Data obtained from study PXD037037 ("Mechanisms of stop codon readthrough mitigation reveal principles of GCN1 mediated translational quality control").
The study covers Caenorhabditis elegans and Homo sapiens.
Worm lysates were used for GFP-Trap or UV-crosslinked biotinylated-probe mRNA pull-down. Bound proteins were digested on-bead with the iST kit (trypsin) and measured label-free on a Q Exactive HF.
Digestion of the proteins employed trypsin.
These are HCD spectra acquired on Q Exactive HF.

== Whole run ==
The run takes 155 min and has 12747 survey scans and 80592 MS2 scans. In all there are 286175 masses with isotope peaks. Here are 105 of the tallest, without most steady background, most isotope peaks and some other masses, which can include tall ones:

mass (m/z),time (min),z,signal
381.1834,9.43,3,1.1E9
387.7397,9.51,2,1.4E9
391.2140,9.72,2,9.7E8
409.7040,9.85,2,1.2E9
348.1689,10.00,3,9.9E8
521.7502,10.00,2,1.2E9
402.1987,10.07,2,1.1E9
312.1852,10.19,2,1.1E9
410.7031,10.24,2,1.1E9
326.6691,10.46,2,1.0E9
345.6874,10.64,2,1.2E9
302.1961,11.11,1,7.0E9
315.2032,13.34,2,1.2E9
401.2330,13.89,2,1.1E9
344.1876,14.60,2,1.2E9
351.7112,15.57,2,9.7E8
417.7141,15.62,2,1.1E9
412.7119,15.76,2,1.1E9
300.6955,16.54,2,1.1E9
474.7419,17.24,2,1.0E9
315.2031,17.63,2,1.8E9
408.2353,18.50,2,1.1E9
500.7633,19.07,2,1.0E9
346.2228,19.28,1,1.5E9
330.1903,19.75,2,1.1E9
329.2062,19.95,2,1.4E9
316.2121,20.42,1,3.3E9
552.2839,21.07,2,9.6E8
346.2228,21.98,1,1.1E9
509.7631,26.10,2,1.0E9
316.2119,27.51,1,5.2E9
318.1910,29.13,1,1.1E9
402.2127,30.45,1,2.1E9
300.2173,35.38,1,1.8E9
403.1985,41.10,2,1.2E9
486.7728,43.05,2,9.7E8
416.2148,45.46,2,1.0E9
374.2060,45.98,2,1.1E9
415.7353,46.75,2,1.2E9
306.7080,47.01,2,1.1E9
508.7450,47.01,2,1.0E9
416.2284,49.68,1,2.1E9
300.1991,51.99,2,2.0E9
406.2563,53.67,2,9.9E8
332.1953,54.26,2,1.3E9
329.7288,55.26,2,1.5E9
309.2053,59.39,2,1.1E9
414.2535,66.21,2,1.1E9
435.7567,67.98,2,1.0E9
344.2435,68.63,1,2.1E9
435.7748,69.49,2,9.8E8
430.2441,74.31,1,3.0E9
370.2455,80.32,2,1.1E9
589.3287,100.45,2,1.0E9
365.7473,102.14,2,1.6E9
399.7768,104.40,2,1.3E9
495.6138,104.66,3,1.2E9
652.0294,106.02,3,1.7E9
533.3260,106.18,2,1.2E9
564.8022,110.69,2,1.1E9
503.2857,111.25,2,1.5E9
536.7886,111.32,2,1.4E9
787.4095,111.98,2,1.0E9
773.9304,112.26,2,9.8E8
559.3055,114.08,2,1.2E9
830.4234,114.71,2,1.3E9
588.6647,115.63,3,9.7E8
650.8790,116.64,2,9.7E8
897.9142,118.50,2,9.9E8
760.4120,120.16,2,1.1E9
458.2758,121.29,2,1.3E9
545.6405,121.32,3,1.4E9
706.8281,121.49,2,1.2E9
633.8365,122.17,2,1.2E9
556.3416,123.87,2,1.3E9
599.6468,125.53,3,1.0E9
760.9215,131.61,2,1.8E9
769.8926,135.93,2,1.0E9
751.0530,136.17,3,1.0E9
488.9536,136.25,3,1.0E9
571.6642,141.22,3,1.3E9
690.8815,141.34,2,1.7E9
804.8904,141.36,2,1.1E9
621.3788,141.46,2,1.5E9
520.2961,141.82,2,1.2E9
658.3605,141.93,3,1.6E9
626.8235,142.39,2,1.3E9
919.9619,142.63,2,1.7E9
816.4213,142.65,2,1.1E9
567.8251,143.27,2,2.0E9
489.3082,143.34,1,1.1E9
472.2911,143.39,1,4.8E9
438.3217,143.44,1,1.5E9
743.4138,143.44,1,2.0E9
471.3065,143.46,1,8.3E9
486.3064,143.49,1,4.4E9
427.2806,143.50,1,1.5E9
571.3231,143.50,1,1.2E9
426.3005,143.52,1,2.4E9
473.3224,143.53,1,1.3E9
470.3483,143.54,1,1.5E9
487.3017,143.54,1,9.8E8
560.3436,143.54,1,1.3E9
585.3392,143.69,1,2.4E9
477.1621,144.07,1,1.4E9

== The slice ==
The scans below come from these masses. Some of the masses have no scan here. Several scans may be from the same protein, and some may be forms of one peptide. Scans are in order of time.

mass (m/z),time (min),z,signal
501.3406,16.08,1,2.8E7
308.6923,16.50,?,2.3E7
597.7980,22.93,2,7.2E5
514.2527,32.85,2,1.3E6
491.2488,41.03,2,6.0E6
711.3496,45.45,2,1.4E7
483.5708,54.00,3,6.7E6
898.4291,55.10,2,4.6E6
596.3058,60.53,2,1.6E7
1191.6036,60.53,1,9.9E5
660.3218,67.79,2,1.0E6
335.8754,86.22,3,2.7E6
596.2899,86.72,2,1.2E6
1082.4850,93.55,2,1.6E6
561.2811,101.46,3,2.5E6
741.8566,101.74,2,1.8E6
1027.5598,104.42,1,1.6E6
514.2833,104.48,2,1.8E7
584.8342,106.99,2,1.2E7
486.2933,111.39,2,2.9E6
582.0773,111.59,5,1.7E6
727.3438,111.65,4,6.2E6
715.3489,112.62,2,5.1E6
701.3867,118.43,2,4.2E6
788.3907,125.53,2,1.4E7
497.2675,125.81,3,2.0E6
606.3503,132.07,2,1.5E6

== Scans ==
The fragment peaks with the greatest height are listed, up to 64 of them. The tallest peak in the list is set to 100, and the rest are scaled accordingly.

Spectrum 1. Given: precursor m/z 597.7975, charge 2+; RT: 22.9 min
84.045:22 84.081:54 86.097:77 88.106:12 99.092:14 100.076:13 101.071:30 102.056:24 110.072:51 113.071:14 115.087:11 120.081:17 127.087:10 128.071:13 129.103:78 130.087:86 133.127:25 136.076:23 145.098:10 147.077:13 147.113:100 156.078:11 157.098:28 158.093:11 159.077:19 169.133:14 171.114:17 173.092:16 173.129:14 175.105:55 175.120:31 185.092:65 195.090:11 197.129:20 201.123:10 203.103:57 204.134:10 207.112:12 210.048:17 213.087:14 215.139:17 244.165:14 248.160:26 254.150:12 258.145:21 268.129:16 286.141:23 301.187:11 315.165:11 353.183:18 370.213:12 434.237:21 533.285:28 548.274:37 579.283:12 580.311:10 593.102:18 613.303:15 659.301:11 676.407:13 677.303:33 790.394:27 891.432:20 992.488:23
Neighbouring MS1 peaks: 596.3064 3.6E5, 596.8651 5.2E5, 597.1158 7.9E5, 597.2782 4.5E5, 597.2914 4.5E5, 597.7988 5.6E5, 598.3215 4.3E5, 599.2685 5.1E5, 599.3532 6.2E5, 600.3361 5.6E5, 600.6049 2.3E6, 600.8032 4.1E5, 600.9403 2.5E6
Rank 1: TTTTLEGNETK [near certain, 99%]
Fragment ions:
84.045 22 imm. E-H2O
84.081 54 imm. K-NH3
86.097 77 imm. L/I
88.106 12 unknown
99.092 14 unknown
100.076 13 unknown
101.071 30 unknown
102.056 24 imm. E
110.072 51 unknown
113.071 14 unknown
115.087 11 unknown
120.081 17 unknown
127.087 10 unknown
128.071 13 unknown
129.103 78 y1-H2O
130.087 86 y1-NH3
133.127 25 unknown
136.076 23 unknown
145.098 10 unknown
147.077 13 unknown
147.113 100 y1
156.078 11 unknown
157.098 28 unknown
158.093 11 unknown
159.077 19 unknown
169.133 14 unknown
171.114 17 unknown
173.092 16 unknown
173.129 14 unknown
175.105 55 a2
175.120 31 unknown
185.092 65 b2-H2O
195.090 11 unknown
197.129 20 int. TL-H2O
201.123 10 unknown
203.103 57 b2
204.134 10 unknown
207.112 12 unknown
210.048 17 unknown
213.087 14 unknown
215.139 17 int. TL
244.165 14 unknown
248.160 26 y2
254.150 12 unknown
258.145 21 unknown
268.129 16 unknown
286.141 23 b3-H2O
301.187 11 unknown
315.165 11 unknown
353.183 18 unknown
370.213 12 unknown
434.237 21 unknown
533.285 28 unknown
548.274 37 unknown
579.283 12 unknown
580.311 10 unknown
593.102 18 unknown
613.303 15 unknown
659.301 11 y6-H2O
676.407 13 unknown
677.303 33 y6
790.394 27 y7
891.432 20 unknown
992.488 23 y9

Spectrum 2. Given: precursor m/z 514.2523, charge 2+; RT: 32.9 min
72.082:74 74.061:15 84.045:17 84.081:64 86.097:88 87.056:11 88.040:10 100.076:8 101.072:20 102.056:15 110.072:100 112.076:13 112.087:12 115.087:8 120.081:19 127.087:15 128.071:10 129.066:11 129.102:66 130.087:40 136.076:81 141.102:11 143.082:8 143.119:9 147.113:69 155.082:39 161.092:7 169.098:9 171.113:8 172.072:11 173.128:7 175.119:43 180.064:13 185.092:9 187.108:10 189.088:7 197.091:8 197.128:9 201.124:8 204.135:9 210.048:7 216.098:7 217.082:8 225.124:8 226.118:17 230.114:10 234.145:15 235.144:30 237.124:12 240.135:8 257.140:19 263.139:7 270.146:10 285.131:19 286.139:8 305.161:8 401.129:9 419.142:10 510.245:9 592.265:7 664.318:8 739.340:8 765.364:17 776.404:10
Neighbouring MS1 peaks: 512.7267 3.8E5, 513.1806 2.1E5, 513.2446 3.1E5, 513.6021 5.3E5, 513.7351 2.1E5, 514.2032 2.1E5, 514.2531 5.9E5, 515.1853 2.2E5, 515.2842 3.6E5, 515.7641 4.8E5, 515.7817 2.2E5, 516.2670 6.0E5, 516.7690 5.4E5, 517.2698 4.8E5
Rank 1: VYSEDSISK [long shot, 25%]
Fragment ions:
72.082 74 imm. V
74.061 15 unknown
84.045 17 imm. E-H2O
84.081 64 imm. K-NH3
86.097 88 imm. L/I
87.056 11 unknown
88.040 10 imm. D
100.076 8 unknown
101.072 20 unknown
102.056 15 imm. E
110.072 100 unknown
112.076 13 unknown
112.087 12 unknown
115.087 8 unknown
120.081 19 unknown
127.087 15 unknown
128.071 10 unknown
129.066 11 unknown
129.102 66 y1-H2O
130.087 40 y1-NH3
136.076 81 imm. Y
141.102 11 unknown
143.082 8 unknown
143.119 9 unknown
147.113 69 y1
155.082 39 unknown
161.092 7 unknown
169.098 9 unknown
171.113 8 unknown
172.072 11 unknown
173.128 7 unknown
175.119 43 unknown
180.064 13 unknown
185.092 9 unknown
187.108 10 unknown
189.088 7 unknown
197.091 8 unknown
197.128 9 unknown
201.124 8 unknown
204.135 9 unknown
210.048 7 unknown
216.098 7 unknown
217.082 8 unknown
225.124 8 unknown
226.118 17 unknown
230.114 10 unknown
234.145 15 y2
235.144 30 a2
237.124 12 unknown
240.135 8 unknown
257.140 19 unknown
263.139 7 b2
270.146 10 unknown
285.131 19 unknown
286.139 8 unknown
305.161 8 unknown
401.129 9 unknown
419.142 10 int. SEDS
510.245 9 unknown
592.265 7 unknown
664.318 8 unknown
739.340 8 unknown
765.364 17 y7
776.404 10 unknown

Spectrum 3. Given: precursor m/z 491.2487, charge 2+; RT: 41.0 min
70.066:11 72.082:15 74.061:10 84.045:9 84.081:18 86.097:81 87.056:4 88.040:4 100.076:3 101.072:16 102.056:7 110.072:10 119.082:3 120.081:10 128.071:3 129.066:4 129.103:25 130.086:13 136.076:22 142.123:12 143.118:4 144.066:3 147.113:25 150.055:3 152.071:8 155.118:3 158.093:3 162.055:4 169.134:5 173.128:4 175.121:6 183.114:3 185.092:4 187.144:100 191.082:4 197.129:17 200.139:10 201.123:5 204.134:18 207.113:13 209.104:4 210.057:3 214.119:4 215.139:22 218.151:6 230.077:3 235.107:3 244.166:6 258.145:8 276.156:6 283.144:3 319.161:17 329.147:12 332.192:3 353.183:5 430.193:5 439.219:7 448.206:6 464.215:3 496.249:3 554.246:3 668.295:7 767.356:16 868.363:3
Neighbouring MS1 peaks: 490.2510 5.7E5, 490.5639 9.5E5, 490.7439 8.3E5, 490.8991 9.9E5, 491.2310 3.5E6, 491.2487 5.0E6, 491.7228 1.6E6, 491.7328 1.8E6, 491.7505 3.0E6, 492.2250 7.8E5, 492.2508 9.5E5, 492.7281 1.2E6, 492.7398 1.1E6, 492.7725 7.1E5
Rank 1: TIVNDYEK [near certain, 99%]
Fragment ions:
70.066 11 unknown
72.082 15 imm. V
74.061 10 a1
84.045 9 imm. E-H2O
84.081 18 imm. K-NH3
86.097 81 imm. L/I
87.056 4 imm. N
88.040 4 imm. D
100.076 3 unknown
101.072 16 unknown
102.056 7 imm. E
110.072 10 unknown
119.082 3 unknown
120.081 10 unknown
128.071 3 unknown
129.066 4 unknown
129.103 25 y1-H2O
130.086 13 y1-NH3
136.076 22 imm. Y
142.123 12 unknown
143.118 4 unknown
144.066 3 unknown
147.113 25 y1
150.055 3 unknown
152.071 8 unknown
155.118 3 unknown
158.093 3 unknown
162.055 4 unknown
169.134 5 unknown
173.128 4 unknown
175.121 6 unknown
183.114 3 unknown
185.092 4 unknown
187.144 100 a2
191.082 4 unknown
197.129 17 b2-H2O
200.139 10 unknown
201.123 5 unknown
204.134 18 unknown
207.113 13 unknown
209.104 4 unknown
210.057 3 unknown
214.119 4 int. VN
215.139 22 b2
218.151 6 unknown
230.077 3 int. ND
235.107 3 unknown
244.166 6 unknown
258.145 8 y2-H2O
276.156 6 y2
283.144 3 unknown
319.161 17 unknown
329.147 12 int. VND
332.192 3 unknown
353.183 5 unknown
430.193 5 unknown
439.219 7 y3
448.206 6 unknown
464.215 3 unknown
496.249 3 unknown
554.246 3 y4
668.295 7 y5
767.356 16 y6
868.363 3 unknown

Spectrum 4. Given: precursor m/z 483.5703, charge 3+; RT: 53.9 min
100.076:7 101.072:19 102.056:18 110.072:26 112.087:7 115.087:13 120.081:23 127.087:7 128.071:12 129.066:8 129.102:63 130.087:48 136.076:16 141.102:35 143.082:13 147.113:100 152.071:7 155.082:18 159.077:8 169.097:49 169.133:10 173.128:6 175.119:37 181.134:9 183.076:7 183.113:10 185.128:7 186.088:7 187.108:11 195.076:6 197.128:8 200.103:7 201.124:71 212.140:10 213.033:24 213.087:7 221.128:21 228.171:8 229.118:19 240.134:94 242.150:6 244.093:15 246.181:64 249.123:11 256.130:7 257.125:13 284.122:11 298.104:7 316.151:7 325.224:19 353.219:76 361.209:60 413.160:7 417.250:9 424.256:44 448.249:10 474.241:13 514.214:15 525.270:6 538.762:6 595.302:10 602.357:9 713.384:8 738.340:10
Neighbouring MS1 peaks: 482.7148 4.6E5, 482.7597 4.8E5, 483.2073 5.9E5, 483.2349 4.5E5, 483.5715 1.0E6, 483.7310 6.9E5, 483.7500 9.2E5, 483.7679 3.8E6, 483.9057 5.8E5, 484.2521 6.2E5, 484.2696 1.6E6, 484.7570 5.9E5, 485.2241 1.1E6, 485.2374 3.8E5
Rank 1: EELERQDMLER picked at isotope +1 [toss-up, 60%]; alternatively M(+15.99)GNDSSKHKSDVK [long shot, 5%]
Fragment ions (best match):
100.076 7 unknown
101.072 19 imm. Q
102.056 18 a1
110.072 26 unknown
112.087 7 imm. R-NH3
115.087 13 unknown
120.081 23 unknown
127.087 7 unknown
128.071 12 unknown
129.066 8 unknown
129.102 63 unknown
130.087 48 unknown
136.076 16 unknown
141.102 35 unknown
143.082 13 unknown
147.113 100 unknown
152.071 7 unknown
155.082 18 unknown
159.077 8 unknown
169.097 49 unknown
169.133 10 unknown
173.128 6 unknown
175.119 37 y1
181.134 9 unknown
183.076 7 unknown
183.113 10 unknown
185.128 7 unknown
186.088 7 unknown
187.108 11 unknown
195.076 6 unknown
197.128 8 unknown
200.103 7 unknown
201.124 71 unknown
212.140 10 unknown
213.033 24 unknown
213.087 7 unknown
221.128 21 unknown
228.171 8 unknown
229.118 19 unknown
240.134 94 unknown
242.150 6 unknown
244.093 15 unknown
246.181 64 unknown
249.123 11 unknown
256.130 7 unknown
257.125 13 unknown
284.122 11 unknown
298.104 7 unknown
316.151 7 unknown
325.224 19 unknown
353.219 76 unknown
361.209 60 unknown
413.160 7 unknown
417.250 9 y3
424.256 44 unknown
448.249 10 unknown
474.241 13 y7²⁺
514.214 15 unknown
525.270 6 unknown
538.762 6 y8²⁺
595.302 10 y9²⁺
602.357 9 unknown
713.384 8 unknown
738.340 10 unknown

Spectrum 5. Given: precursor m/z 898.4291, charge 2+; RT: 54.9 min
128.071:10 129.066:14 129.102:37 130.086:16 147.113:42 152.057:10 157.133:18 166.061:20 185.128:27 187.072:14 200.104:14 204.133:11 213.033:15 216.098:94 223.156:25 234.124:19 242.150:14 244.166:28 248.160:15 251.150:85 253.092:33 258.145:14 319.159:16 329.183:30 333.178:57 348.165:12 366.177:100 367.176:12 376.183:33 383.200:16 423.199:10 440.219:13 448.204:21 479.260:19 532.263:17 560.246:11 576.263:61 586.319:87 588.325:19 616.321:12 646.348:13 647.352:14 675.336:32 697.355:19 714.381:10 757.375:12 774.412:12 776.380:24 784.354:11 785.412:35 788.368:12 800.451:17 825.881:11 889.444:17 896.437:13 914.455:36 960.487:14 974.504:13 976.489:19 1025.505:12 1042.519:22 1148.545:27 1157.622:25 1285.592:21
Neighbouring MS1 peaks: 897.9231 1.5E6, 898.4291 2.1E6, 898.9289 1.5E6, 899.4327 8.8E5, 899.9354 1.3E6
Rank 1: unassigned

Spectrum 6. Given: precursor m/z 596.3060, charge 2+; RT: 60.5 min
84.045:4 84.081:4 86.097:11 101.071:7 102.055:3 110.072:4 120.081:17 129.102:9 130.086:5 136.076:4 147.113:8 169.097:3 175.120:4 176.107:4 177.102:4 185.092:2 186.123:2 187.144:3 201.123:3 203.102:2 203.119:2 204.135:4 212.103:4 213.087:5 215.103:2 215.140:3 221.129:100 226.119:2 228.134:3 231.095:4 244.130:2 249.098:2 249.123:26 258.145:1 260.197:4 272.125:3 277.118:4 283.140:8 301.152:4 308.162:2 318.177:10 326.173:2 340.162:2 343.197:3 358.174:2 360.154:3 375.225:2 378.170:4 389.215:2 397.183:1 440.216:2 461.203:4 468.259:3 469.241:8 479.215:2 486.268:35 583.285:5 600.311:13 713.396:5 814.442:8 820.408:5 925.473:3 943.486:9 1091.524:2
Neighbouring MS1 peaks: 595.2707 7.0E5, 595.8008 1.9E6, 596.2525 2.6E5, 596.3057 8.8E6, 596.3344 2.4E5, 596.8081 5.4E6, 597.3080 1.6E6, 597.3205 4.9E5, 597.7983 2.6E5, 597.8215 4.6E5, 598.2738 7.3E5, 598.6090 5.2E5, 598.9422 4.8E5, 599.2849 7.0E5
Rank 1: TFETINPANGK [near certain, 99%]
Fragment ions:
84.045 4 imm. E-H2O
84.081 4 imm. K-NH3
86.097 11 imm. L/I
101.071 7 unknown
102.055 3 imm. E
110.072 4 unknown
120.081 17 imm. F
129.102 9 y1-H2O
130.086 5 y1-NH3
136.076 4 unknown
147.113 8 y1
169.097 3 int. PA
175.120 4 unknown
176.107 4 unknown
177.102 4 unknown
185.092 2 unknown
186.123 2 y2-H2O
187.144 3 int. TI-CO
201.123 3 unknown
203.102 2 unknown
203.119 2 unknown
204.135 4 y2
212.103 4 int. NP
213.087 5 unknown
215.103 2 unknown
215.140 3 int. TI
221.129 100 a2
226.119 2 unknown
228.134 3 int. IN
231.095 4 unknown
244.130 2 unknown
249.098 2 unknown
249.123 26 b2
258.145 1 unknown
260.197 4 unknown
272.125 3 unknown
277.118 4 int. FE
283.140 8 int. NPA
301.152 4 y3-NH3
308.162 2 unknown
318.177 10 y3
326.173 2 unknown
340.162 2 int. PANG
343.197 3 unknown
358.174 2 unknown
360.154 3 b3-H2O
375.225 2 unknown
378.170 4 b3
389.215 2 y4
397.183 1 int. NPAN
440.216 2 unknown
461.203 4 b4-H2O
468.259 3 unknown
469.241 8 y5-NH3
479.215 2 b4
486.268 35 y5
583.285 5 y6-NH3
600.311 13 y6
713.396 5 y7
814.442 8 y8
820.408 5 unknown
925.473 3 y9-H2O
943.486 9 y9
1091.524 2 unknown

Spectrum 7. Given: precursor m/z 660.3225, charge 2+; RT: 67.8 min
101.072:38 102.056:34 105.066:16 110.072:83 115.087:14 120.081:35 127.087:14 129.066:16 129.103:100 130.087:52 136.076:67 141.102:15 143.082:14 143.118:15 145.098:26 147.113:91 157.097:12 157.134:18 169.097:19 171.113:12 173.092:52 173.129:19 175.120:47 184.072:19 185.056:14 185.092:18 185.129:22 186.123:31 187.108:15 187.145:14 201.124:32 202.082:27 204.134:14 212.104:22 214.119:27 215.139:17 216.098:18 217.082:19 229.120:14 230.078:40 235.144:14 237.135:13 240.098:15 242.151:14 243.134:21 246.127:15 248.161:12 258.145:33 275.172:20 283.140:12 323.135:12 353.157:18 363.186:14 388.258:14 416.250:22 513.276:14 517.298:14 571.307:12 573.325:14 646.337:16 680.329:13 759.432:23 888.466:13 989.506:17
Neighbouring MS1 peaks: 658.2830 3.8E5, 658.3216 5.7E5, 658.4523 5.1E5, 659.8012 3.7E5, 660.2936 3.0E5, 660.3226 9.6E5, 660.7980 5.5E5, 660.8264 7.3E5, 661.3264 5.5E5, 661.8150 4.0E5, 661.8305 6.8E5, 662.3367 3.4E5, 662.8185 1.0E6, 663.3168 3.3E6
Rank 1: NDTTELEELQK [near certain, 99%]
Fragment ions:
101.072 38 imm. Q
102.056 34 imm. E
105.066 16 unknown
110.072 83 unknown
115.087 14 unknown
120.081 35 unknown
127.087 14 unknown
129.066 16 unknown
129.103 100 y1-H2O
130.087 52 y1-NH3
136.076 67 unknown
141.102 15 unknown
143.082 14 unknown
143.118 15 unknown
145.098 26 unknown
147.113 91 y1
157.097 12 unknown
157.134 18 unknown
169.097 19 unknown
171.113 12 unknown
173.092 52 unknown
173.129 19 unknown
175.120 47 unknown
184.072 19 unknown
185.056 14 unknown
185.092 18 unknown
185.129 22 unknown
186.123 31 unknown
187.108 15 unknown
187.145 14 unknown
201.124 32 unknown
202.082 27 a2
204.134 14 unknown
212.104 22 unknown
214.119 27 unknown
215.139 17 unknown
216.098 18 unknown
217.082 19 unknown
229.120 14 unknown
230.078 40 b2
235.144 14 unknown
237.135 13 unknown
240.098 15 unknown
242.151 14 unknown
243.134 21 unknown
246.127 15 unknown
248.161 12 unknown
258.145 33 y2-NH3
275.172 20 y2
283.140 12 unknown
323.135 12 unknown
353.157 18 unknown
363.186 14 unknown
388.258 14 y3
416.250 22 unknown
513.276 14 unknown
517.298 14 y4
571.307 12 unknown
573.325 14 unknown
646.337 16 y5
680.329 13 unknown
759.432 23 y6
888.466 13 y7
989.506 17 y8

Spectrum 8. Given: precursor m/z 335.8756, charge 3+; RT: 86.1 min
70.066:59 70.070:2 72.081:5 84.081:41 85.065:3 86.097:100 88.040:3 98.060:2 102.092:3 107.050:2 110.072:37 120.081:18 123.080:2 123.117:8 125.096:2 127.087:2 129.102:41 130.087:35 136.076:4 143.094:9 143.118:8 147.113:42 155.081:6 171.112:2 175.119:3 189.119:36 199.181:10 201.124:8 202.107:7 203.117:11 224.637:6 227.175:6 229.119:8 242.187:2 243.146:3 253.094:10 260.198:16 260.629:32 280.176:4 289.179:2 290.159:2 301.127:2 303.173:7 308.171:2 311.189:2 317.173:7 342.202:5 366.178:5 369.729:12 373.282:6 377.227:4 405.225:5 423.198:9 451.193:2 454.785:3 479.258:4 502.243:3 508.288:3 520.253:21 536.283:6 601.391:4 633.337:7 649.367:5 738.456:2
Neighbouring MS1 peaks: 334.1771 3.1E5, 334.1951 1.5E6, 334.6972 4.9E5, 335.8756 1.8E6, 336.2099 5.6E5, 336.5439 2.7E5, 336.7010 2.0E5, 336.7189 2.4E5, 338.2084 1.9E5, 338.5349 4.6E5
Rank 1: PGLHDILLK [near certain, 99%]
Fragment ions:
70.066 59 imm. P
70.070 2 unknown
72.081 5 unknown
84.081 41 imm. K-NH3
85.065 3 unknown
86.097 100 imm. L/I
88.040 3 imm. D
98.060 2 unknown
102.092 3 unknown
107.050 2 unknown
110.072 37 imm. H
120.081 18 unknown
123.080 2 unknown
123.117 8 unknown
125.096 2 unknown
127.087 2 a2
129.102 41 y1-H2O
130.087 35 y1-NH3
136.076 4 unknown
143.094 9 unknown
143.118 8 int. GL-CO
147.113 42 y1
155.081 6 b2
171.112 2 int. GL
175.119 3 unknown
189.119 36 unknown
199.181 10 int. IL-CO
201.124 8 int. DI-CO
202.107 7 unknown
203.117 11 b4²⁺
224.637 6 unknown
227.175 6 int. IL
229.119 8 int. DI
242.187 2 y2-H2O
243.146 3 unknown
253.094 10 int. HD
260.198 16 y2
260.629 32 b5²⁺
280.176 4 unknown
289.179 2 unknown
290.159 2 unknown
301.127 2 unknown
303.173 7 unknown
308.171 2 int. GLH
311.189 2 unknown
317.173 7 b6²⁺
342.202 5 int. DIL
366.178 5 int. LHD
369.729 12 y6²⁺
373.282 6 y3
377.227 4 a4
405.225 5 b4
423.198 9 int. GLHD
451.193 2 unknown
454.785 3 y8²⁺
479.258 4 unknown
502.243 3 b5-H2O
508.288 3 unknown
520.253 21 b5
536.283 6 unknown
601.391 4 y5
633.337 7 b6
649.367 5 unknown
738.456 2 y6

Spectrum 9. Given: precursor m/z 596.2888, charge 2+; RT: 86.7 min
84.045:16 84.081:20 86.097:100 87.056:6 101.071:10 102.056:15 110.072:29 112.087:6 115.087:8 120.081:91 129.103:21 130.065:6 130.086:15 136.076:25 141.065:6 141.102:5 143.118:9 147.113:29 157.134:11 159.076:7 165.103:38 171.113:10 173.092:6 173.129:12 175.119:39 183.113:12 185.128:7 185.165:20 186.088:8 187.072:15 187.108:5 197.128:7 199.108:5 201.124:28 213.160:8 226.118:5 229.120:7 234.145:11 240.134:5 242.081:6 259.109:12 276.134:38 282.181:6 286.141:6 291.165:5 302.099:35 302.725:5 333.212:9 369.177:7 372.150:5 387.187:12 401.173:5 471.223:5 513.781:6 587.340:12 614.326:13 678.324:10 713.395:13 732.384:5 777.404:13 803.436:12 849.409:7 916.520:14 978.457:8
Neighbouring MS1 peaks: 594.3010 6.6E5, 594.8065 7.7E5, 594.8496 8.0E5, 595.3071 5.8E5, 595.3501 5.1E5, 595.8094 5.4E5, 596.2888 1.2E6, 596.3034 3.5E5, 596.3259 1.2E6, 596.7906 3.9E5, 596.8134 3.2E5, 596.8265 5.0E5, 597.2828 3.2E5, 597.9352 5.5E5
Rank 1: ADDIVDQLM(+15.99)R [near certain, 98%]
Fragment ions:
84.045 16 imm. Q-NH3
84.081 20 unknown
86.097 100 imm. L/I
87.056 6 unknown
101.071 10 imm. Q
102.056 15 unknown
110.072 29 unknown
112.087 6 imm. R-NH3
115.087 8 unknown
120.081 91 unknown
129.103 21 unknown
130.065 6 unknown
130.086 15 unknown
136.076 25 unknown
141.065 6 unknown
141.102 5 unknown
143.118 9 unknown
147.113 29 unknown
157.134 11 unknown
159.076 7 a2
165.103 38 unknown
171.113 10 unknown
173.092 6 unknown
173.129 12 unknown
175.119 39 y1
183.113 12 unknown
185.128 7 unknown
185.165 20 unknown
186.088 8 unknown
187.072 15 b2
187.108 5 unknown
197.128 7 unknown
199.108 5 unknown
201.124 28 unknown
213.160 8 unknown
226.118 5 unknown
229.120 7 unknown
234.145 11 unknown
240.134 5 unknown
242.081 6 unknown
259.109 12 unknown
276.134 38 unknown
282.181 6 unknown
286.141 6 unknown
291.165 5 unknown
302.099 35 b3
302.725 5 unknown
333.212 9 unknown
369.177 7 unknown
372.150 5 unknown
387.187 12 unknown
401.173 5 unknown
471.223 5 unknown
513.781 6 unknown
587.340 12 unknown
614.326 13 y5-CH4SO
678.324 10 y5
713.395 13 y6-CH4SO
732.384 5 unknown
777.404 13 unknown
803.436 12 unknown
849.409 7 unknown
916.520 14 unknown
978.457 8 unknown

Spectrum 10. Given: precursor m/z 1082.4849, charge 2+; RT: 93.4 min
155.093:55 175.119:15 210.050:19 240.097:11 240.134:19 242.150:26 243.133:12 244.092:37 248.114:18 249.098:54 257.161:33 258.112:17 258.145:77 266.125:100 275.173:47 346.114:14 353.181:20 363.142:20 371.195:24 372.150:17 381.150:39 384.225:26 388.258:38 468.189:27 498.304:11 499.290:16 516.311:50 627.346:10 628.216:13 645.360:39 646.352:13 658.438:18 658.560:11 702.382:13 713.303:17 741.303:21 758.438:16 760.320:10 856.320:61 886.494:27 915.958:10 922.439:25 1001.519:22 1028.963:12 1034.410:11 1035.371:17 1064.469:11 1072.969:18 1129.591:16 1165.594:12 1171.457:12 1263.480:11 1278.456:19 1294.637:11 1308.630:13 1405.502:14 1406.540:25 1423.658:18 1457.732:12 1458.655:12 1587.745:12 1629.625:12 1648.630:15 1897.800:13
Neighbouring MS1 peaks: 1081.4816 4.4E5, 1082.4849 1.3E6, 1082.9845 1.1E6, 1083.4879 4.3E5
Rank 1: unassigned

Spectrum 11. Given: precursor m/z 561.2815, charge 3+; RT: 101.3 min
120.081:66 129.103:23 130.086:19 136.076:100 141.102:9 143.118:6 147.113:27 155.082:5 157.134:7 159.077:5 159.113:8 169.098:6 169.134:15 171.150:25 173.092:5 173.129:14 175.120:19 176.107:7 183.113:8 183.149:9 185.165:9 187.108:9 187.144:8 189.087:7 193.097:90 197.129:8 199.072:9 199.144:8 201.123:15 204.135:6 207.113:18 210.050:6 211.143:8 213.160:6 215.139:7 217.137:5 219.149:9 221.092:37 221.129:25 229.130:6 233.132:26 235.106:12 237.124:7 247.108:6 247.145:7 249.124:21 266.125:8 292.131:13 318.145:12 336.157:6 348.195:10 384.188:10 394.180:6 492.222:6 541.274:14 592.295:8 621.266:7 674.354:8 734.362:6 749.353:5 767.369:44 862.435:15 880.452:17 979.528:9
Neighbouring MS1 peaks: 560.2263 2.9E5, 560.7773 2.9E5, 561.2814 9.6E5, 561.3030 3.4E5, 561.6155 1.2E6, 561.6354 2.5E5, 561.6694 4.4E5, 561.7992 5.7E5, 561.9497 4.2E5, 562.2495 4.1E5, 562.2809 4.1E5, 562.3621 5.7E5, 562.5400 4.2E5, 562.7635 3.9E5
Rank 1: GYAYTFVLPEHQEK [near certain, 99%]
Fragment ions:
120.081 66 imm. F
129.103 23 y1-H2O
130.086 19 y1-NH3
136.076 100 imm. Y
141.102 9 unknown
143.118 6 unknown
147.113 27 y1
155.082 5 unknown
157.134 7 unknown
159.077 5 unknown
159.113 8 unknown
169.098 6 unknown
169.134 15 unknown
171.150 25 unknown
173.092 5 unknown
173.129 14 unknown
175.120 19 unknown
176.107 7 unknown
183.113 8 unknown
183.149 9 int. LP-CO
185.165 9 int. VL-CO
187.108 9 unknown
187.144 8 unknown
189.087 7 unknown
193.097 90 a2
197.129 8 unknown
199.072 9 unknown
199.144 8 unknown
201.123 15 unknown
204.135 6 unknown
207.113 18 int. YA-CO
210.050 6 unknown
211.143 8 int. LP
213.160 6 int. VL
215.139 7 unknown
217.137 5 unknown
219.149 9 int. FV-CO
221.092 37 b2
221.129 25 int. TF-CO
229.130 6 unknown
233.132 26 unknown
235.106 12 int. YA
237.124 7 unknown
247.108 6 unknown
247.145 7 int. FV
249.124 21 int. TF
266.125 8 int. HQ
292.131 13 b3
318.145 12 int. AYT-H2O
336.157 6 int. AYT
348.195 10 int. TFV
384.188 10 y6²⁺
394.180 6 unknown
492.222 6 int. PEHQ
541.274 14 y4
592.295 8 unknown
621.266 7 int. PEHQE
674.354 8 unknown
734.362 6 unknown
749.353 5 y6-H2O
767.369 44 y6
862.435 15 y7-H2O
880.452 17 y7
979.528 9 y8

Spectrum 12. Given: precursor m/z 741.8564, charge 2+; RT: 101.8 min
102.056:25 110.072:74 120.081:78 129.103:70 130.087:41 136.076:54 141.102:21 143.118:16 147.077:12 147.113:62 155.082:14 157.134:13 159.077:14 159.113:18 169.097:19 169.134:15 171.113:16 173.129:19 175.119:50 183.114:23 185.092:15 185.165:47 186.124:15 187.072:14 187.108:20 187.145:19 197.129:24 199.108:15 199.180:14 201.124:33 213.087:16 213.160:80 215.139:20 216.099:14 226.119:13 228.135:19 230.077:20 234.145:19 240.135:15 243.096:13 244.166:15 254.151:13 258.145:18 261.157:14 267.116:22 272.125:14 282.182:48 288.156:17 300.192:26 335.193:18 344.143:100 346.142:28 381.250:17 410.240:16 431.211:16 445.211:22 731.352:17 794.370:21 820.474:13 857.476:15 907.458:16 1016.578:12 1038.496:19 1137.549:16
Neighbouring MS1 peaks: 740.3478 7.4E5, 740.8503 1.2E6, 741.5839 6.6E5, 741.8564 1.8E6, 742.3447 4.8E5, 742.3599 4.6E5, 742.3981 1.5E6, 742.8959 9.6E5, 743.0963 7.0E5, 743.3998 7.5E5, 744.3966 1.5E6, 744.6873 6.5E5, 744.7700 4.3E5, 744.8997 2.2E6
Rank 1: (+26.02)-TGM(+15.99)IMLC(+57.02)GEITSK [long shot, 35%]
Fragment ions:
102.056 25 imm. E
110.072 74 unknown
120.081 78 unknown
129.103 70 y1-H2O
130.087 41 y1-NH3
136.076 54 unknown
141.102 21 unknown
143.118 16 unknown
147.077 12 unknown
147.113 62 y1
155.082 14 unknown
157.134 13 unknown
159.077 14 unknown
159.113 18 unknown
169.097 19 unknown
169.134 15 unknown
171.113 16 unknown
173.129 19 unknown
175.119 50 unknown
183.114 23 unknown
185.092 15 b2
185.165 47 unknown
186.124 15 unknown
187.072 14 unknown
187.108 20 unknown
187.145 19 unknown
197.129 24 unknown
199.108 15 unknown
199.180 14 unknown
201.124 33 unknown
213.087 16 unknown
213.160 80 unknown
215.139 20 unknown
216.099 14 unknown
226.119 13 unknown
228.135 19 unknown
230.077 20 unknown
234.145 19 y2
240.135 15 unknown
243.096 13 unknown
244.166 15 unknown
254.151 13 unknown
258.145 18 unknown
261.157 14 unknown
267.116 22 unknown
272.125 14 unknown
282.182 48 unknown
288.156 17 unknown
300.192 26 unknown
335.193 18 y3
344.143 100 unknown
346.142 28 unknown
381.250 17 unknown
410.240 16 unknown
431.211 16 unknown
445.211 22 b4
731.352 17 unknown
794.370 21 y7
820.474 13 unknown
857.476 15 unknown
907.458 16 y8
1016.578 12 unknown
1038.496 19 y9
1137.549 16 unknown

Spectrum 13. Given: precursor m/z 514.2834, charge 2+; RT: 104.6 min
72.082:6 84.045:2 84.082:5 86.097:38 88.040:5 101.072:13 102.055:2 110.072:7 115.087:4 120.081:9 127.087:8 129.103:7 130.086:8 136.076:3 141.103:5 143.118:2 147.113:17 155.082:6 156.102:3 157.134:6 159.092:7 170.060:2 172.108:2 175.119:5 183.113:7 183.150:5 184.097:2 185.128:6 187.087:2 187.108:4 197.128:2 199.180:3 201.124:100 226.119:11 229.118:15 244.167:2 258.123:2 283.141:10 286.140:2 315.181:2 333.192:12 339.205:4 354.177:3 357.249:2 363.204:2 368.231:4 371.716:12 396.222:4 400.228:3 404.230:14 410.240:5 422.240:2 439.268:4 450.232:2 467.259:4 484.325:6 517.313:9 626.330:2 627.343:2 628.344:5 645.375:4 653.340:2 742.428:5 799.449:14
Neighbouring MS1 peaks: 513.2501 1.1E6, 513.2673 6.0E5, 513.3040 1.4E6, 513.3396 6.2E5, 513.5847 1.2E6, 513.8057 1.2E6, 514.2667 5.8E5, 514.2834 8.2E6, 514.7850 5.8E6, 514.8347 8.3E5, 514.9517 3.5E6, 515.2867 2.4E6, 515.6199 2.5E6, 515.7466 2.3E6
Rank 1: DLGPQIAWK [near certain, 99%]
Fragment ions:
72.082 6 unknown
84.045 2 imm. Q-NH3
84.082 5 imm. K-NH3
86.097 38 imm. L/I
88.040 5 a1
101.072 13 imm. Q
102.055 2 unknown
110.072 7 unknown
115.087 4 unknown
120.081 9 unknown
127.087 8 int. GP-CO
129.103 7 y1-H2O
130.086 8 y1-NH3
136.076 3 unknown
141.103 5 unknown
143.118 2 unknown
147.113 17 y1
155.082 6 int. GP
156.102 3 unknown
157.134 6 int. IA-CO
159.092 7 imm. W
170.060 2 unknown
172.108 2 unknown
175.119 5 unknown
183.113 7 unknown
183.150 5 unknown
184.097 2 unknown
185.128 6 int. IA
187.087 2 unknown
187.108 4 unknown
197.128 2 unknown
199.180 3 unknown
201.124 100 a2
226.119 11 int. PQ
229.118 15 b2
244.167 2 unknown
258.123 2 int. AW
283.141 10 int. GPQ
286.140 2 b3
315.181 2 y2-H2O
333.192 12 y2
339.205 4 int. PQI
354.177 3 unknown
357.249 2 unknown
363.204 2 y6-NH3²⁺
368.231 4 unknown
371.716 12 y6²⁺
396.222 4 int. LGPQ
400.228 3 y7²⁺
404.230 14 y3
410.240 5 int. PQIA
422.240 2 unknown
439.268 4 unknown
450.232 2 unknown
467.259 4 unknown
484.325 6 unknown
517.313 9 y4
626.330 2 unknown
627.343 2 unknown
628.344 5 y5-NH3
645.375 4 y5
653.340 2 unknown
742.428 5 y6
799.449 14 y7

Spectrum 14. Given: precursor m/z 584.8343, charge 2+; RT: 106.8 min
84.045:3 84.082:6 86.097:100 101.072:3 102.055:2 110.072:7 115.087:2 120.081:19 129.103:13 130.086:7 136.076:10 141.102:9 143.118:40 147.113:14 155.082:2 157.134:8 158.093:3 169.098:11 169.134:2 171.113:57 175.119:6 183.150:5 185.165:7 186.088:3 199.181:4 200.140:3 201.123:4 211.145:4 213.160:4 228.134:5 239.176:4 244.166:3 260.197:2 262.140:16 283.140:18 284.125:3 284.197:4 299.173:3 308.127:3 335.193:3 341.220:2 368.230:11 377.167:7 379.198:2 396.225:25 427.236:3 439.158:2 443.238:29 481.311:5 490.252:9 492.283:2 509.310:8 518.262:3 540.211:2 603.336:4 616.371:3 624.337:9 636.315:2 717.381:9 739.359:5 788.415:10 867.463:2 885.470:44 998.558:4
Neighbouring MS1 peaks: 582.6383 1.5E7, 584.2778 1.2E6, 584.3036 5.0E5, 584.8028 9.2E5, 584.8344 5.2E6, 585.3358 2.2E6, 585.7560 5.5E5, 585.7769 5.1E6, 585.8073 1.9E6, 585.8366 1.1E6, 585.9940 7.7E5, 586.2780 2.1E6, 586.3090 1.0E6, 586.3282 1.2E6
Rank 1: AVIPANLIDDK [near certain, 99%]
Fragment ions:
84.045 3 unknown
84.082 6 imm. K-NH3
86.097 100 imm. L/I
101.072 3 unknown
102.055 2 unknown
110.072 7 unknown
115.087 2 unknown
120.081 19 unknown
129.103 13 y1-H2O
130.086 7 y1-NH3
136.076 10 unknown
141.102 9 int. PA-CO
143.118 40 a2
147.113 14 y1
155.082 2 unknown
157.134 8 unknown
158.093 3 int. AN-CO
169.098 11 int. PA
169.134 2 unknown
171.113 57 b2
175.119 6 unknown
183.150 5 int. IP-CO
185.165 7 int. VI-CO
186.088 3 int. AN
199.181 4 unknown
200.140 3 int. NL-CO
201.123 4 unknown
211.145 4 int. IP
213.160 4 int. VI
228.134 5 int. NL
239.176 4 unknown
244.166 3 unknown
260.197 2 unknown
262.140 16 y2
283.140 18 int. PAN
284.125 3 unknown
284.197 4 b3
299.173 3 int. ANL
308.127 3 unknown
335.193 3 unknown
341.220 2 int. NLI
368.230 11 unknown
377.167 7 y3
379.198 2 unknown
396.225 25 int. IPAN
427.236 3 unknown
439.158 2 unknown
443.238 29 y8²⁺
481.311 5 unknown
490.252 9 y4
492.283 2 unknown
509.310 8 int. PANLI
518.262 3 unknown
540.211 2 unknown
603.336 4 y5
616.371 3 unknown
624.337 9 int. PANLID
636.315 2 unknown
717.381 9 y6
739.359 5 unknown
788.415 10 y7
867.463 2 y8-H2O
885.470 44 y8
998.558 4 y9

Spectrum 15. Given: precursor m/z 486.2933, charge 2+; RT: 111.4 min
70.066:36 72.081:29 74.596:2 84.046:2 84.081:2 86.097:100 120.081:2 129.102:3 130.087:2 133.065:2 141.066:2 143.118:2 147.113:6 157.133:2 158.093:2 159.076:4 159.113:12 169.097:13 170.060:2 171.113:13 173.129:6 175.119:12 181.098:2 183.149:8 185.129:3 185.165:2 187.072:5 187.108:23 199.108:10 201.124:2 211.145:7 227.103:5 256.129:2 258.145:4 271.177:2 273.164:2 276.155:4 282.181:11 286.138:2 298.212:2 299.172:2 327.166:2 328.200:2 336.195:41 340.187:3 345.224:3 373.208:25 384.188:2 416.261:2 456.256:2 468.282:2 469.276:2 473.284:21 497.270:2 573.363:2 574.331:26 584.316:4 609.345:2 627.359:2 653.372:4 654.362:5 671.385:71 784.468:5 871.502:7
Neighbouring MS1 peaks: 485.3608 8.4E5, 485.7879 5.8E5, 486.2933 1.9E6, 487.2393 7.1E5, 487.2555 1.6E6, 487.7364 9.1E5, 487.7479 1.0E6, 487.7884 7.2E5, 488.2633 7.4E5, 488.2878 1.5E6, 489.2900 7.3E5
Rank 1: GEVLALLEK [very likely, 95%]
Fragment ions:
70.066 36 unknown
72.081 29 imm. V
74.596 2 unknown
84.046 2 imm. E-H2O
84.081 2 imm. K-NH3
86.097 100 imm. L/I
120.081 2 unknown
129.102 3 y1-H2O
130.087 2 y1-NH3
133.065 2 unknown
141.066 2 unknown
143.118 2 unknown
147.113 6 y1
157.133 2 unknown
158.093 2 unknown
159.076 4 a2
159.113 12 unknown
169.097 13 unknown
170.060 2 unknown
171.113 13 unknown
173.129 6 unknown
175.119 12 unknown
181.098 2 unknown
183.149 8 unknown
185.129 3 unknown
185.165 2 unknown
187.072 5 b2
187.108 23 unknown
199.108 10 unknown
201.124 2 unknown
211.145 7 unknown
227.103 5 unknown
256.129 2 unknown
258.145 4 a3
271.177 2 unknown
273.164 2 unknown
276.155 4 y2
282.181 11 unknown
286.138 2 b3
298.212 2 int. LAL
299.172 2 unknown
327.166 2 unknown
328.200 2 unknown
336.195 41 unknown
340.187 3 unknown
345.224 3 unknown
373.208 25 unknown
384.188 2 unknown
416.261 2 unknown
456.256 2 unknown
468.282 2 unknown
469.276 2 unknown
473.284 21 unknown
497.270 2 unknown
573.363 2 y5
574.331 26 unknown
584.316 4 unknown
609.345 2 unknown
627.359 2 unknown
653.372 4 unknown
654.362 5 unknown
671.385 71 unknown
784.468 5 unknown
871.502 7 unknown

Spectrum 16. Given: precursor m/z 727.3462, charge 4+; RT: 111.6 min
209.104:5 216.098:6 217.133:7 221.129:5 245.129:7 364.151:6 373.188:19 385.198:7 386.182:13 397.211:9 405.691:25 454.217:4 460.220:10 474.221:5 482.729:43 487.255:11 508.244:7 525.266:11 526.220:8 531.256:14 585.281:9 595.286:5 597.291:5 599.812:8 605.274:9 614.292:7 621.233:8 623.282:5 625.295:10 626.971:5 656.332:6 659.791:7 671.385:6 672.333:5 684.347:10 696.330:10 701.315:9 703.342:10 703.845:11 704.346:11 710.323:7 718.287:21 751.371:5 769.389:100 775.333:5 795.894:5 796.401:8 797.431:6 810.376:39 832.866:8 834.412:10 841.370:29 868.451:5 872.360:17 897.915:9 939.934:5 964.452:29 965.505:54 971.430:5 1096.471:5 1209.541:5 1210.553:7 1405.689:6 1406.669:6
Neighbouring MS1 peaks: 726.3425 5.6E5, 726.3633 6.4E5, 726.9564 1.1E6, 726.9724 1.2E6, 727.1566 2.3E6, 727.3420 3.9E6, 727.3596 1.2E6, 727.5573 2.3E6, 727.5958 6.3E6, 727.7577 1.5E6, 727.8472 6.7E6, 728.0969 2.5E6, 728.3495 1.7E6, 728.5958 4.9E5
Rank 1: GHGHHVANPGPPC(+57.02)TFDLM(+15.99)PVPFQSYK [near certain, 99%]
Fragment ions:
209.104 5 b6³⁺
216.098 6 int. QS
217.133 7 int. PF-CO
221.129 5 unknown
245.129 7 int. PF
364.151 6 int. TFD
373.188 19 int. PFQ
385.198 7 y6²⁺
386.182 13 unknown
397.211 9 y3
405.691 25 b8²⁺
454.217 4 b9²⁺
460.220 10 int. PFQS
474.221 5 b10-NH3²⁺
482.729 43 b10²⁺
487.255 11 unknown
508.244 7 y4-NH3
525.266 11 y4
526.220 8 b5
531.256 14 b11²⁺
585.281 9 unknown
595.286 5 unknown
597.291 5 unknown
599.812 8 unknown
605.274 9 unknown
614.292 7 unknown
621.233 8 int. PC(+57.02)TFD
623.282 5 int. PFQSY
625.295 10 b6
626.971 5 unknown
656.332 6 unknown
659.791 7 b13²⁺
671.385 6 unknown
672.333 5 y5
684.347 10 unknown
696.330 10 b7
701.315 9 b14-H2O²⁺
703.342 10 unknown
703.845 11 unknown
704.346 11 unknown
710.323 7 b14²⁺
718.287 21 int. PPC(+57.02)TFD
751.371 5 y6-H2O
769.389 100 y6
775.333 5 b15-NH3²⁺
795.894 5 unknown
796.401 8 unknown
797.431 6 unknown
810.376 39 b8
832.866 8 b16-NH3²⁺
834.412 10 unknown
841.370 29 b16²⁺
868.451 5 y7
872.360 17 unknown
897.915 9 b17²⁺
939.934 5 unknown
964.452 29 b10
965.505 54 y8
971.430 5 b18²⁺
1096.471 5 unknown
1209.541 5 unknown
1210.553 7 unknown
1405.689 6 unknown
1406.669 6 unknown

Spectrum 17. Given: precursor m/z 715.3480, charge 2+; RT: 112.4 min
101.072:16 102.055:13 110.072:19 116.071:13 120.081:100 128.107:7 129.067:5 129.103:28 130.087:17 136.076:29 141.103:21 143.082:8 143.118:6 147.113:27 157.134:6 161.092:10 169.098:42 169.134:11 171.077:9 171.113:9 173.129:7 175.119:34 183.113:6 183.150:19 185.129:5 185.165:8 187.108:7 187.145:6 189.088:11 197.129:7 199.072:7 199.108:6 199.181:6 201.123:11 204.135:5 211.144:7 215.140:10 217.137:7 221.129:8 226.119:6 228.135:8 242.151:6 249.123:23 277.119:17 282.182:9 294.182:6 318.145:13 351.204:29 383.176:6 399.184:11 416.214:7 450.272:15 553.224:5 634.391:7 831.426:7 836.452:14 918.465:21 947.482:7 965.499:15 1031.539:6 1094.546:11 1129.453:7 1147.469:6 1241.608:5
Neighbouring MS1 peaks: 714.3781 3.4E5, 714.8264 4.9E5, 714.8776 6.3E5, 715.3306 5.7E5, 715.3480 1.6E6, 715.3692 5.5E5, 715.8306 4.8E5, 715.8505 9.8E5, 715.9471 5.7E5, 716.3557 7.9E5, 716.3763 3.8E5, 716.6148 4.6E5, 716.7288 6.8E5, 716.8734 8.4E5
Rank 1: STFEESDALVGFK [near certain, 99%]
Fragment ions:
101.072 16 unknown
102.055 13 imm. E
110.072 19 unknown
116.071 13 unknown
120.081 100 imm. F
128.107 7 unknown
129.067 5 unknown
129.103 28 y1-H2O
130.087 17 y1-NH3
136.076 29 unknown
141.103 21 unknown
143.082 8 unknown
143.118 6 unknown
147.113 27 y1
157.134 6 unknown
161.092 10 a2
169.098 42 unknown
169.134 11 unknown
171.077 9 b2-H2O
171.113 9 unknown
173.129 7 unknown
175.119 34 unknown
183.113 6 unknown
183.150 19 unknown
185.129 5 unknown
185.165 8 unknown
187.108 7 unknown
187.145 6 unknown
189.088 11 b2
197.129 7 unknown
199.072 7 unknown
199.108 6 unknown
199.181 6 unknown
201.123 11 unknown
204.135 5 unknown
211.144 7 unknown
215.140 10 unknown
217.137 7 unknown
221.129 8 unknown
226.119 6 unknown
228.135 8 unknown
242.151 6 unknown
249.123 23 unknown
277.119 17 unknown
282.182 9 unknown
294.182 6 y2
318.145 13 b3-H2O
351.204 29 y3
383.176 6 unknown
399.184 11 unknown
416.214 7 unknown
450.272 15 y4
553.224 5 unknown
634.391 7 y6
831.426 7 unknown
836.452 14 y8
918.465 21 unknown
947.482 7 y9-H2O
965.499 15 y9
1031.539 6 unknown
1094.546 11 y10
1129.453 7 unknown
1147.469 6 unknown
1241.608 5 y11

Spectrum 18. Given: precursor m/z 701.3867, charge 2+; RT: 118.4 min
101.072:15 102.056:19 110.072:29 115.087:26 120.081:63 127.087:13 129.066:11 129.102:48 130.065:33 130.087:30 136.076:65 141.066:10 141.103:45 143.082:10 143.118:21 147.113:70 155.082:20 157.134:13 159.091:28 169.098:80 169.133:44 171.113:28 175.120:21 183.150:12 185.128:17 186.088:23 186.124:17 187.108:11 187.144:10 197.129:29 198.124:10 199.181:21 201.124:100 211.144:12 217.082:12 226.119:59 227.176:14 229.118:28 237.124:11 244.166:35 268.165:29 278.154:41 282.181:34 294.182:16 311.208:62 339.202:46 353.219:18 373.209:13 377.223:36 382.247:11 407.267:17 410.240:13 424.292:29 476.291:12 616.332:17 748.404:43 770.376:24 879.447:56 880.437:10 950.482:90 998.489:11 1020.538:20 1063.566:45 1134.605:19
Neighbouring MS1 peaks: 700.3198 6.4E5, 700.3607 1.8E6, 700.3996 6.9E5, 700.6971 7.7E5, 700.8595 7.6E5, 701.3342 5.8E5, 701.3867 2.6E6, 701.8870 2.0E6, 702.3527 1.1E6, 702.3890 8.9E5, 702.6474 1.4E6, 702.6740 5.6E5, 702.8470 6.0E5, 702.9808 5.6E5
Rank 1: LGPALAMGNTVVMK [near certain, 99%]
Fragment ions:
101.072 15 unknown
102.056 19 unknown
110.072 29 unknown
115.087 26 unknown
120.081 63 unknown
127.087 13 unknown
129.066 11 unknown
129.102 48 y1-H2O
130.065 33 unknown
130.087 30 y1-NH3
136.076 65 unknown
141.066 10 unknown
141.103 45 unknown
143.082 10 unknown
143.118 21 a2
147.113 70 y1
155.082 20 unknown
157.134 13 unknown
159.091 28 unknown
169.098 80 unknown
169.133 44 unknown
171.113 28 b2
175.120 21 unknown
183.150 12 unknown
185.128 17 unknown
186.088 23 unknown
186.124 17 unknown
187.108 11 unknown
187.144 10 unknown
197.129 29 unknown
198.124 10 unknown
199.181 21 unknown
201.124 100 unknown
211.144 12 unknown
217.082 12 unknown
226.119 59 int. GPA
227.176 14 unknown
229.118 28 unknown
237.124 11 unknown
244.166 35 unknown
268.165 29 b3
278.154 41 y2
282.181 34 int. PAL
294.182 16 unknown
311.208 62 a4
339.202 46 b4
353.219 18 int. PALA
373.209 13 unknown
377.223 36 y3
382.247 11 unknown
407.267 17 unknown
410.240 13 unknown
424.292 29 unknown
476.291 12 y4
616.332 17 y12²⁺
748.404 43 y7
770.376 24 unknown
879.447 56 y8
880.437 10 unknown
950.482 90 y9
998.489 11 unknown
1020.538 20 unknown
1063.566 45 y10
1134.605 19 y11

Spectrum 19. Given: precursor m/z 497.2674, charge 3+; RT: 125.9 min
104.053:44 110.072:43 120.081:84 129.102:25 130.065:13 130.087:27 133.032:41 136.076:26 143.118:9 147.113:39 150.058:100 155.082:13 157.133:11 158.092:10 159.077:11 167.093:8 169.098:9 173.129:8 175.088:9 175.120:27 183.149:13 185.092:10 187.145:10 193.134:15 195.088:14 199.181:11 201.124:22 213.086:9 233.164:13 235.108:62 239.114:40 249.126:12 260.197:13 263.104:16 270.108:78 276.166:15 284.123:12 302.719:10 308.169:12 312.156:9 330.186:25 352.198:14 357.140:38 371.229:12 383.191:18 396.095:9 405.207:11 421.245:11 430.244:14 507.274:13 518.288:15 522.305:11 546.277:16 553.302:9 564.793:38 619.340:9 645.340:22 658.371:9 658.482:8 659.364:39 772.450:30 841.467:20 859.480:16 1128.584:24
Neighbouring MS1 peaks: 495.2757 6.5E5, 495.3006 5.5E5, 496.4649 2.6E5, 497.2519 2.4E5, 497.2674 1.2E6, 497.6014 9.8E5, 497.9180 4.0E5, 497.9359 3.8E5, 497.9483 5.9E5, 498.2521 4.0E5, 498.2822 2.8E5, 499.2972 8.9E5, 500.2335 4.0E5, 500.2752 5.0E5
Rank 1: THIGHLLSPGDLVM [near certain, 99%]
Fragment ions:
104.053 44 imm. M
110.072 43 imm. H
120.081 84 unknown
129.102 25 unknown
130.065 13 unknown
130.087 27 unknown
133.032 41 unknown
136.076 26 unknown
143.118 9 unknown
147.113 39 unknown
150.058 100 y1
155.082 13 unknown
157.133 11 unknown
158.092 10 unknown
159.077 11 unknown
167.093 8 unknown
169.098 9 unknown
173.129 8 unknown
175.088 9 unknown
175.120 27 unknown
183.149 13 unknown
185.092 10 unknown
187.145 10 unknown
193.134 15 unknown
195.088 14 unknown
199.181 11 unknown
201.124 22 unknown
213.086 9 unknown
233.164 13 unknown
235.108 62 unknown
239.114 40 b2
249.126 12 y2
260.197 13 unknown
263.104 16 unknown
270.108 78 int. PGD
276.166 15 unknown
284.123 12 unknown
302.719 10 unknown
308.169 12 int. HIG
312.156 9 unknown
330.186 25 b6²⁺
352.198 14 b3
357.140 38 int. SPGD
371.229 12 unknown
383.191 18 int. PGDL
396.095 9 unknown
405.207 11 unknown
421.245 11 b8-H2O²⁺
430.244 14 b8²⁺
507.274 13 b10²⁺
518.288 15 unknown
522.305 11 unknown
546.277 16 b5
553.302 9 unknown
564.793 38 b11²⁺
619.340 9 unknown
645.340 22 unknown
658.371 9 unknown
658.482 8 unknown
659.364 39 b6
772.450 30 b7
841.467 20 b8-H2O
859.480 16 b8
1128.584 24 b11

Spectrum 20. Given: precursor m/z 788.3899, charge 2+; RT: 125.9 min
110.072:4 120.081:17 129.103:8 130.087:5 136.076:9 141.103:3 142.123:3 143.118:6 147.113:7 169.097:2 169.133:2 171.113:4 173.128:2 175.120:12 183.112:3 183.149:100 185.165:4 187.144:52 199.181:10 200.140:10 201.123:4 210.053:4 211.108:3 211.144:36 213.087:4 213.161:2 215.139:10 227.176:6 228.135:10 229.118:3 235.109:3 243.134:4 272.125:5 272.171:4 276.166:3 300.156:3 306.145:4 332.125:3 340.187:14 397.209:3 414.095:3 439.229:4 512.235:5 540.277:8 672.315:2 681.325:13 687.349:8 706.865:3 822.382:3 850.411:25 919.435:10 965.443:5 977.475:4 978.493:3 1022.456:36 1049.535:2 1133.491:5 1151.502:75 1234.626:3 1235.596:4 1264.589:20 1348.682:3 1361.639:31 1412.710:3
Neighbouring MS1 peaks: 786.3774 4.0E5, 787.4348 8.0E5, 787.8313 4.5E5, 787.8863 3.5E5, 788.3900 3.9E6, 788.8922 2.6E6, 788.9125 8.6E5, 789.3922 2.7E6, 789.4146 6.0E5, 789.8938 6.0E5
Rank 1: TIPIEGDYFTYTR [near certain, 99%]
Fragment ions:
110.072 4 unknown
120.081 17 imm. F
129.103 8 unknown
130.087 5 unknown
136.076 9 imm. Y
141.103 3 unknown
142.123 3 unknown
143.118 6 unknown
147.113 7 unknown
169.097 2 unknown
169.133 2 unknown
171.113 4 unknown
173.128 2 unknown
175.120 12 y1
183.112 3 unknown
183.149 100 int. IP-CO
185.165 4 unknown
187.144 52 a2
199.181 10 unknown
200.140 10 unknown
201.123 4 unknown
210.053 4 unknown
211.108 3 unknown
211.144 36 int. IP
213.087 4 unknown
213.161 2 unknown
215.139 10 b2
227.176 6 unknown
228.135 10 unknown
229.118 3 unknown
235.109 3 unknown
243.134 4 int. IE
272.125 5 unknown
272.171 4 unknown
276.166 3 y2
300.156 3 int. IEG
306.145 4 unknown
332.125 3 unknown
340.187 14 int. PIE
397.209 3 int. PIEG
414.095 3 unknown
439.229 4 y3
512.235 5 int. PIEGD
540.277 8 y4
672.315 2 y11-H2O²⁺
681.325 13 y11²⁺
687.349 8 y5
706.865 3 unknown
822.382 3 unknown
850.411 25 y6
919.435 10 unknown
965.443 5 y7
977.475 4 unknown
978.493 3 unknown
1022.456 36 y8
1049.535 2 unknown
1133.491 5 y9-H2O
1151.502 75 y9
1234.626 3 unknown
1235.596 4 unknown
1264.589 20 y10
1348.682 3 unknown
1361.639 31 y11
1412.710 3 unknown

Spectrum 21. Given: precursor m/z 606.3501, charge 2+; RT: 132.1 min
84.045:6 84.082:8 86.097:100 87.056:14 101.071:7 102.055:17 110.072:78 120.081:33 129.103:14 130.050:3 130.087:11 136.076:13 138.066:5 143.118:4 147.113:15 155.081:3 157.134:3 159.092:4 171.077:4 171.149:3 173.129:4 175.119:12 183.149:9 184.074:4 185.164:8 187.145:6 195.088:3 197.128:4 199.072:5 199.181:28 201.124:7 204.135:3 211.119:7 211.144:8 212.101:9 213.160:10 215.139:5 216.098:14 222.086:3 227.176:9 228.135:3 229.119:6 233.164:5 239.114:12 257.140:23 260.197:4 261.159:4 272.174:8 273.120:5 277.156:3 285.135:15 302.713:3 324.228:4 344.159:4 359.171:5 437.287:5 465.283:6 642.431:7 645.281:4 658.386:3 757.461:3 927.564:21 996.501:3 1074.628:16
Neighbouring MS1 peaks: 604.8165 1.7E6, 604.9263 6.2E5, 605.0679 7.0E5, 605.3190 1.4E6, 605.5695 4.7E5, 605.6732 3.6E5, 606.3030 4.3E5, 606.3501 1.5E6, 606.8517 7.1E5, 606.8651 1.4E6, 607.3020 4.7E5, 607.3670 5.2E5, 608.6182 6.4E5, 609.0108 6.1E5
Rank 1: HFGIDQLLLR [near certain, 99%]
Fragment ions:
84.045 6 imm. Q-NH3
84.082 8 unknown
86.097 100 imm. L/I
87.056 14 unknown
101.071 7 imm. Q
102.055 17 unknown
110.072 78 imm. H
120.081 33 imm. F
129.103 14 unknown
130.050 3 unknown
130.087 11 unknown
136.076 13 unknown
138.066 5 unknown
143.118 4 unknown
147.113 15 unknown
155.081 3 unknown
157.134 3 unknown
159.092 4 unknown
171.077 4 unknown
171.149 3 unknown
173.129 4 unknown
175.119 12 y1
183.149 9 unknown
184.074 4 unknown
185.164 8 unknown
187.145 6 unknown
195.088 3 unknown
197.128 4 unknown
199.072 5 unknown
199.181 28 int. LL-CO
201.124 7 int. ID-CO
204.135 3 unknown
211.119 7 unknown
211.144 8 unknown
212.101 9 unknown
213.160 10 unknown
215.139 5 unknown
216.098 14 unknown
222.086 3 unknown
227.176 9 int. LL
228.135 3 unknown
229.119 6 int. ID
233.164 5 unknown
239.114 12 unknown
257.140 23 a2
260.197 4 unknown
261.159 4 unknown
272.174 8 unknown
273.120 5 unknown
277.156 3 unknown
285.135 15 b2
302.713 3 unknown
324.228 4 unknown
344.159 4 unknown
359.171 5 unknown
437.287 5 unknown
465.283 6 unknown
642.431 7 y5
645.281 4 unknown
658.386 3 unknown
757.461 3 y6
927.564 21 y8
996.501 3 unknown
1074.628 16 y9

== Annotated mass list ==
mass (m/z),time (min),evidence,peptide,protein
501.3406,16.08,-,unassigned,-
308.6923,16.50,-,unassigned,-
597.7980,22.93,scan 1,TTTTLEGNETK,sma-1
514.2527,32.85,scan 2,VYSEDSISK (only a guess),"hcp-2, if the peptide is right"
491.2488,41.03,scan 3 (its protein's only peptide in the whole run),TIVNDYEK,mrpl-19 (rests on one peptide)
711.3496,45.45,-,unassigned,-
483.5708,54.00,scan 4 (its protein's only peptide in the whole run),EELERQDMLER picked at isotope +1 (uncertain),"mrpl-19, if the peptide is right (rests on one peptide)"
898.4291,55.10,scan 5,unassigned,-
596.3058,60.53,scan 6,TFETINPANGK,alh-1
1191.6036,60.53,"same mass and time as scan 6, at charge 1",TFETINPANGK,alh-1
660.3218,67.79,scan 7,NDTTELEELQK,hcp-2
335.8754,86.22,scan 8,PGLHDILLK,EGF-like domain-containing protein (Q8WTJ9)
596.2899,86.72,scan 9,ADDIVDQLM(+15.99)R,ddx-46
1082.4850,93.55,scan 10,unassigned,-
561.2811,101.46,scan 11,GYAYTFVLPEHQEK,ddx-46
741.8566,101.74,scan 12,(+26.02)-TGM(+15.99)IMLC(+57.02)GEITSK (only a guess),"sams-3 (or a close relative), if the peptide is right"
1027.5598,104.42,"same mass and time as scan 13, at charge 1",DLGPQIAWK,art-1
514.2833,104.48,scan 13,DLGPQIAWK,art-1
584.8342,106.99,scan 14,AVIPANLIDDK,sams-3 (or a close relative)
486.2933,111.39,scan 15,GEVLALLEK,sma-1
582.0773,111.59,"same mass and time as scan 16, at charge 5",GHGHHVANPGPPC(+57.02)TFDLM(+15.99)PVPFQSYK,Deltamethrin resistance protein prag01 domain-containing protein (O01917)
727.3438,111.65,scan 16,GHGHHVANPGPPC(+57.02)TFDLM(+15.99)PVPFQSYK,Deltamethrin resistance protein prag01 domain-containing protein (O01917)
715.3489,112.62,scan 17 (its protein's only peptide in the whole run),STFEESDALVGFK,cept-2 (rests on one peptide)
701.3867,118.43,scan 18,LGPALAMGNTVVMK,alh-1
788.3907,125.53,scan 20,TIPIEGDYFTYTR,alh-1
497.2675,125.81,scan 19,THIGHLLSPGDLVM,60S ribosomal export protein NMD3 (Q22792)
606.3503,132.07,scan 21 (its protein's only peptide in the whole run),HFGIDQLLLR,tat-1 (rests on one peptide)

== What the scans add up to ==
- Scans 1 and 15: 2 peptides of Spectrin beta chain (sma-1, G5EFW3). These scans cover residues 947-955 and 995-1005 of its 4166 residues.
- Scans 6, 18 and 20: 3 peptides of Aldehyde dehydrogenase domain-containing protein (alh-1, Q20780). These scans cover residues 46-56, 153-165 and 189-202 of its 510 residues.
- Scans 9 and 11: 2 peptides of RNA helicase (ddx-46, Q965K2). These scans cover residues 564-573 and 650-663 of its 970 residues.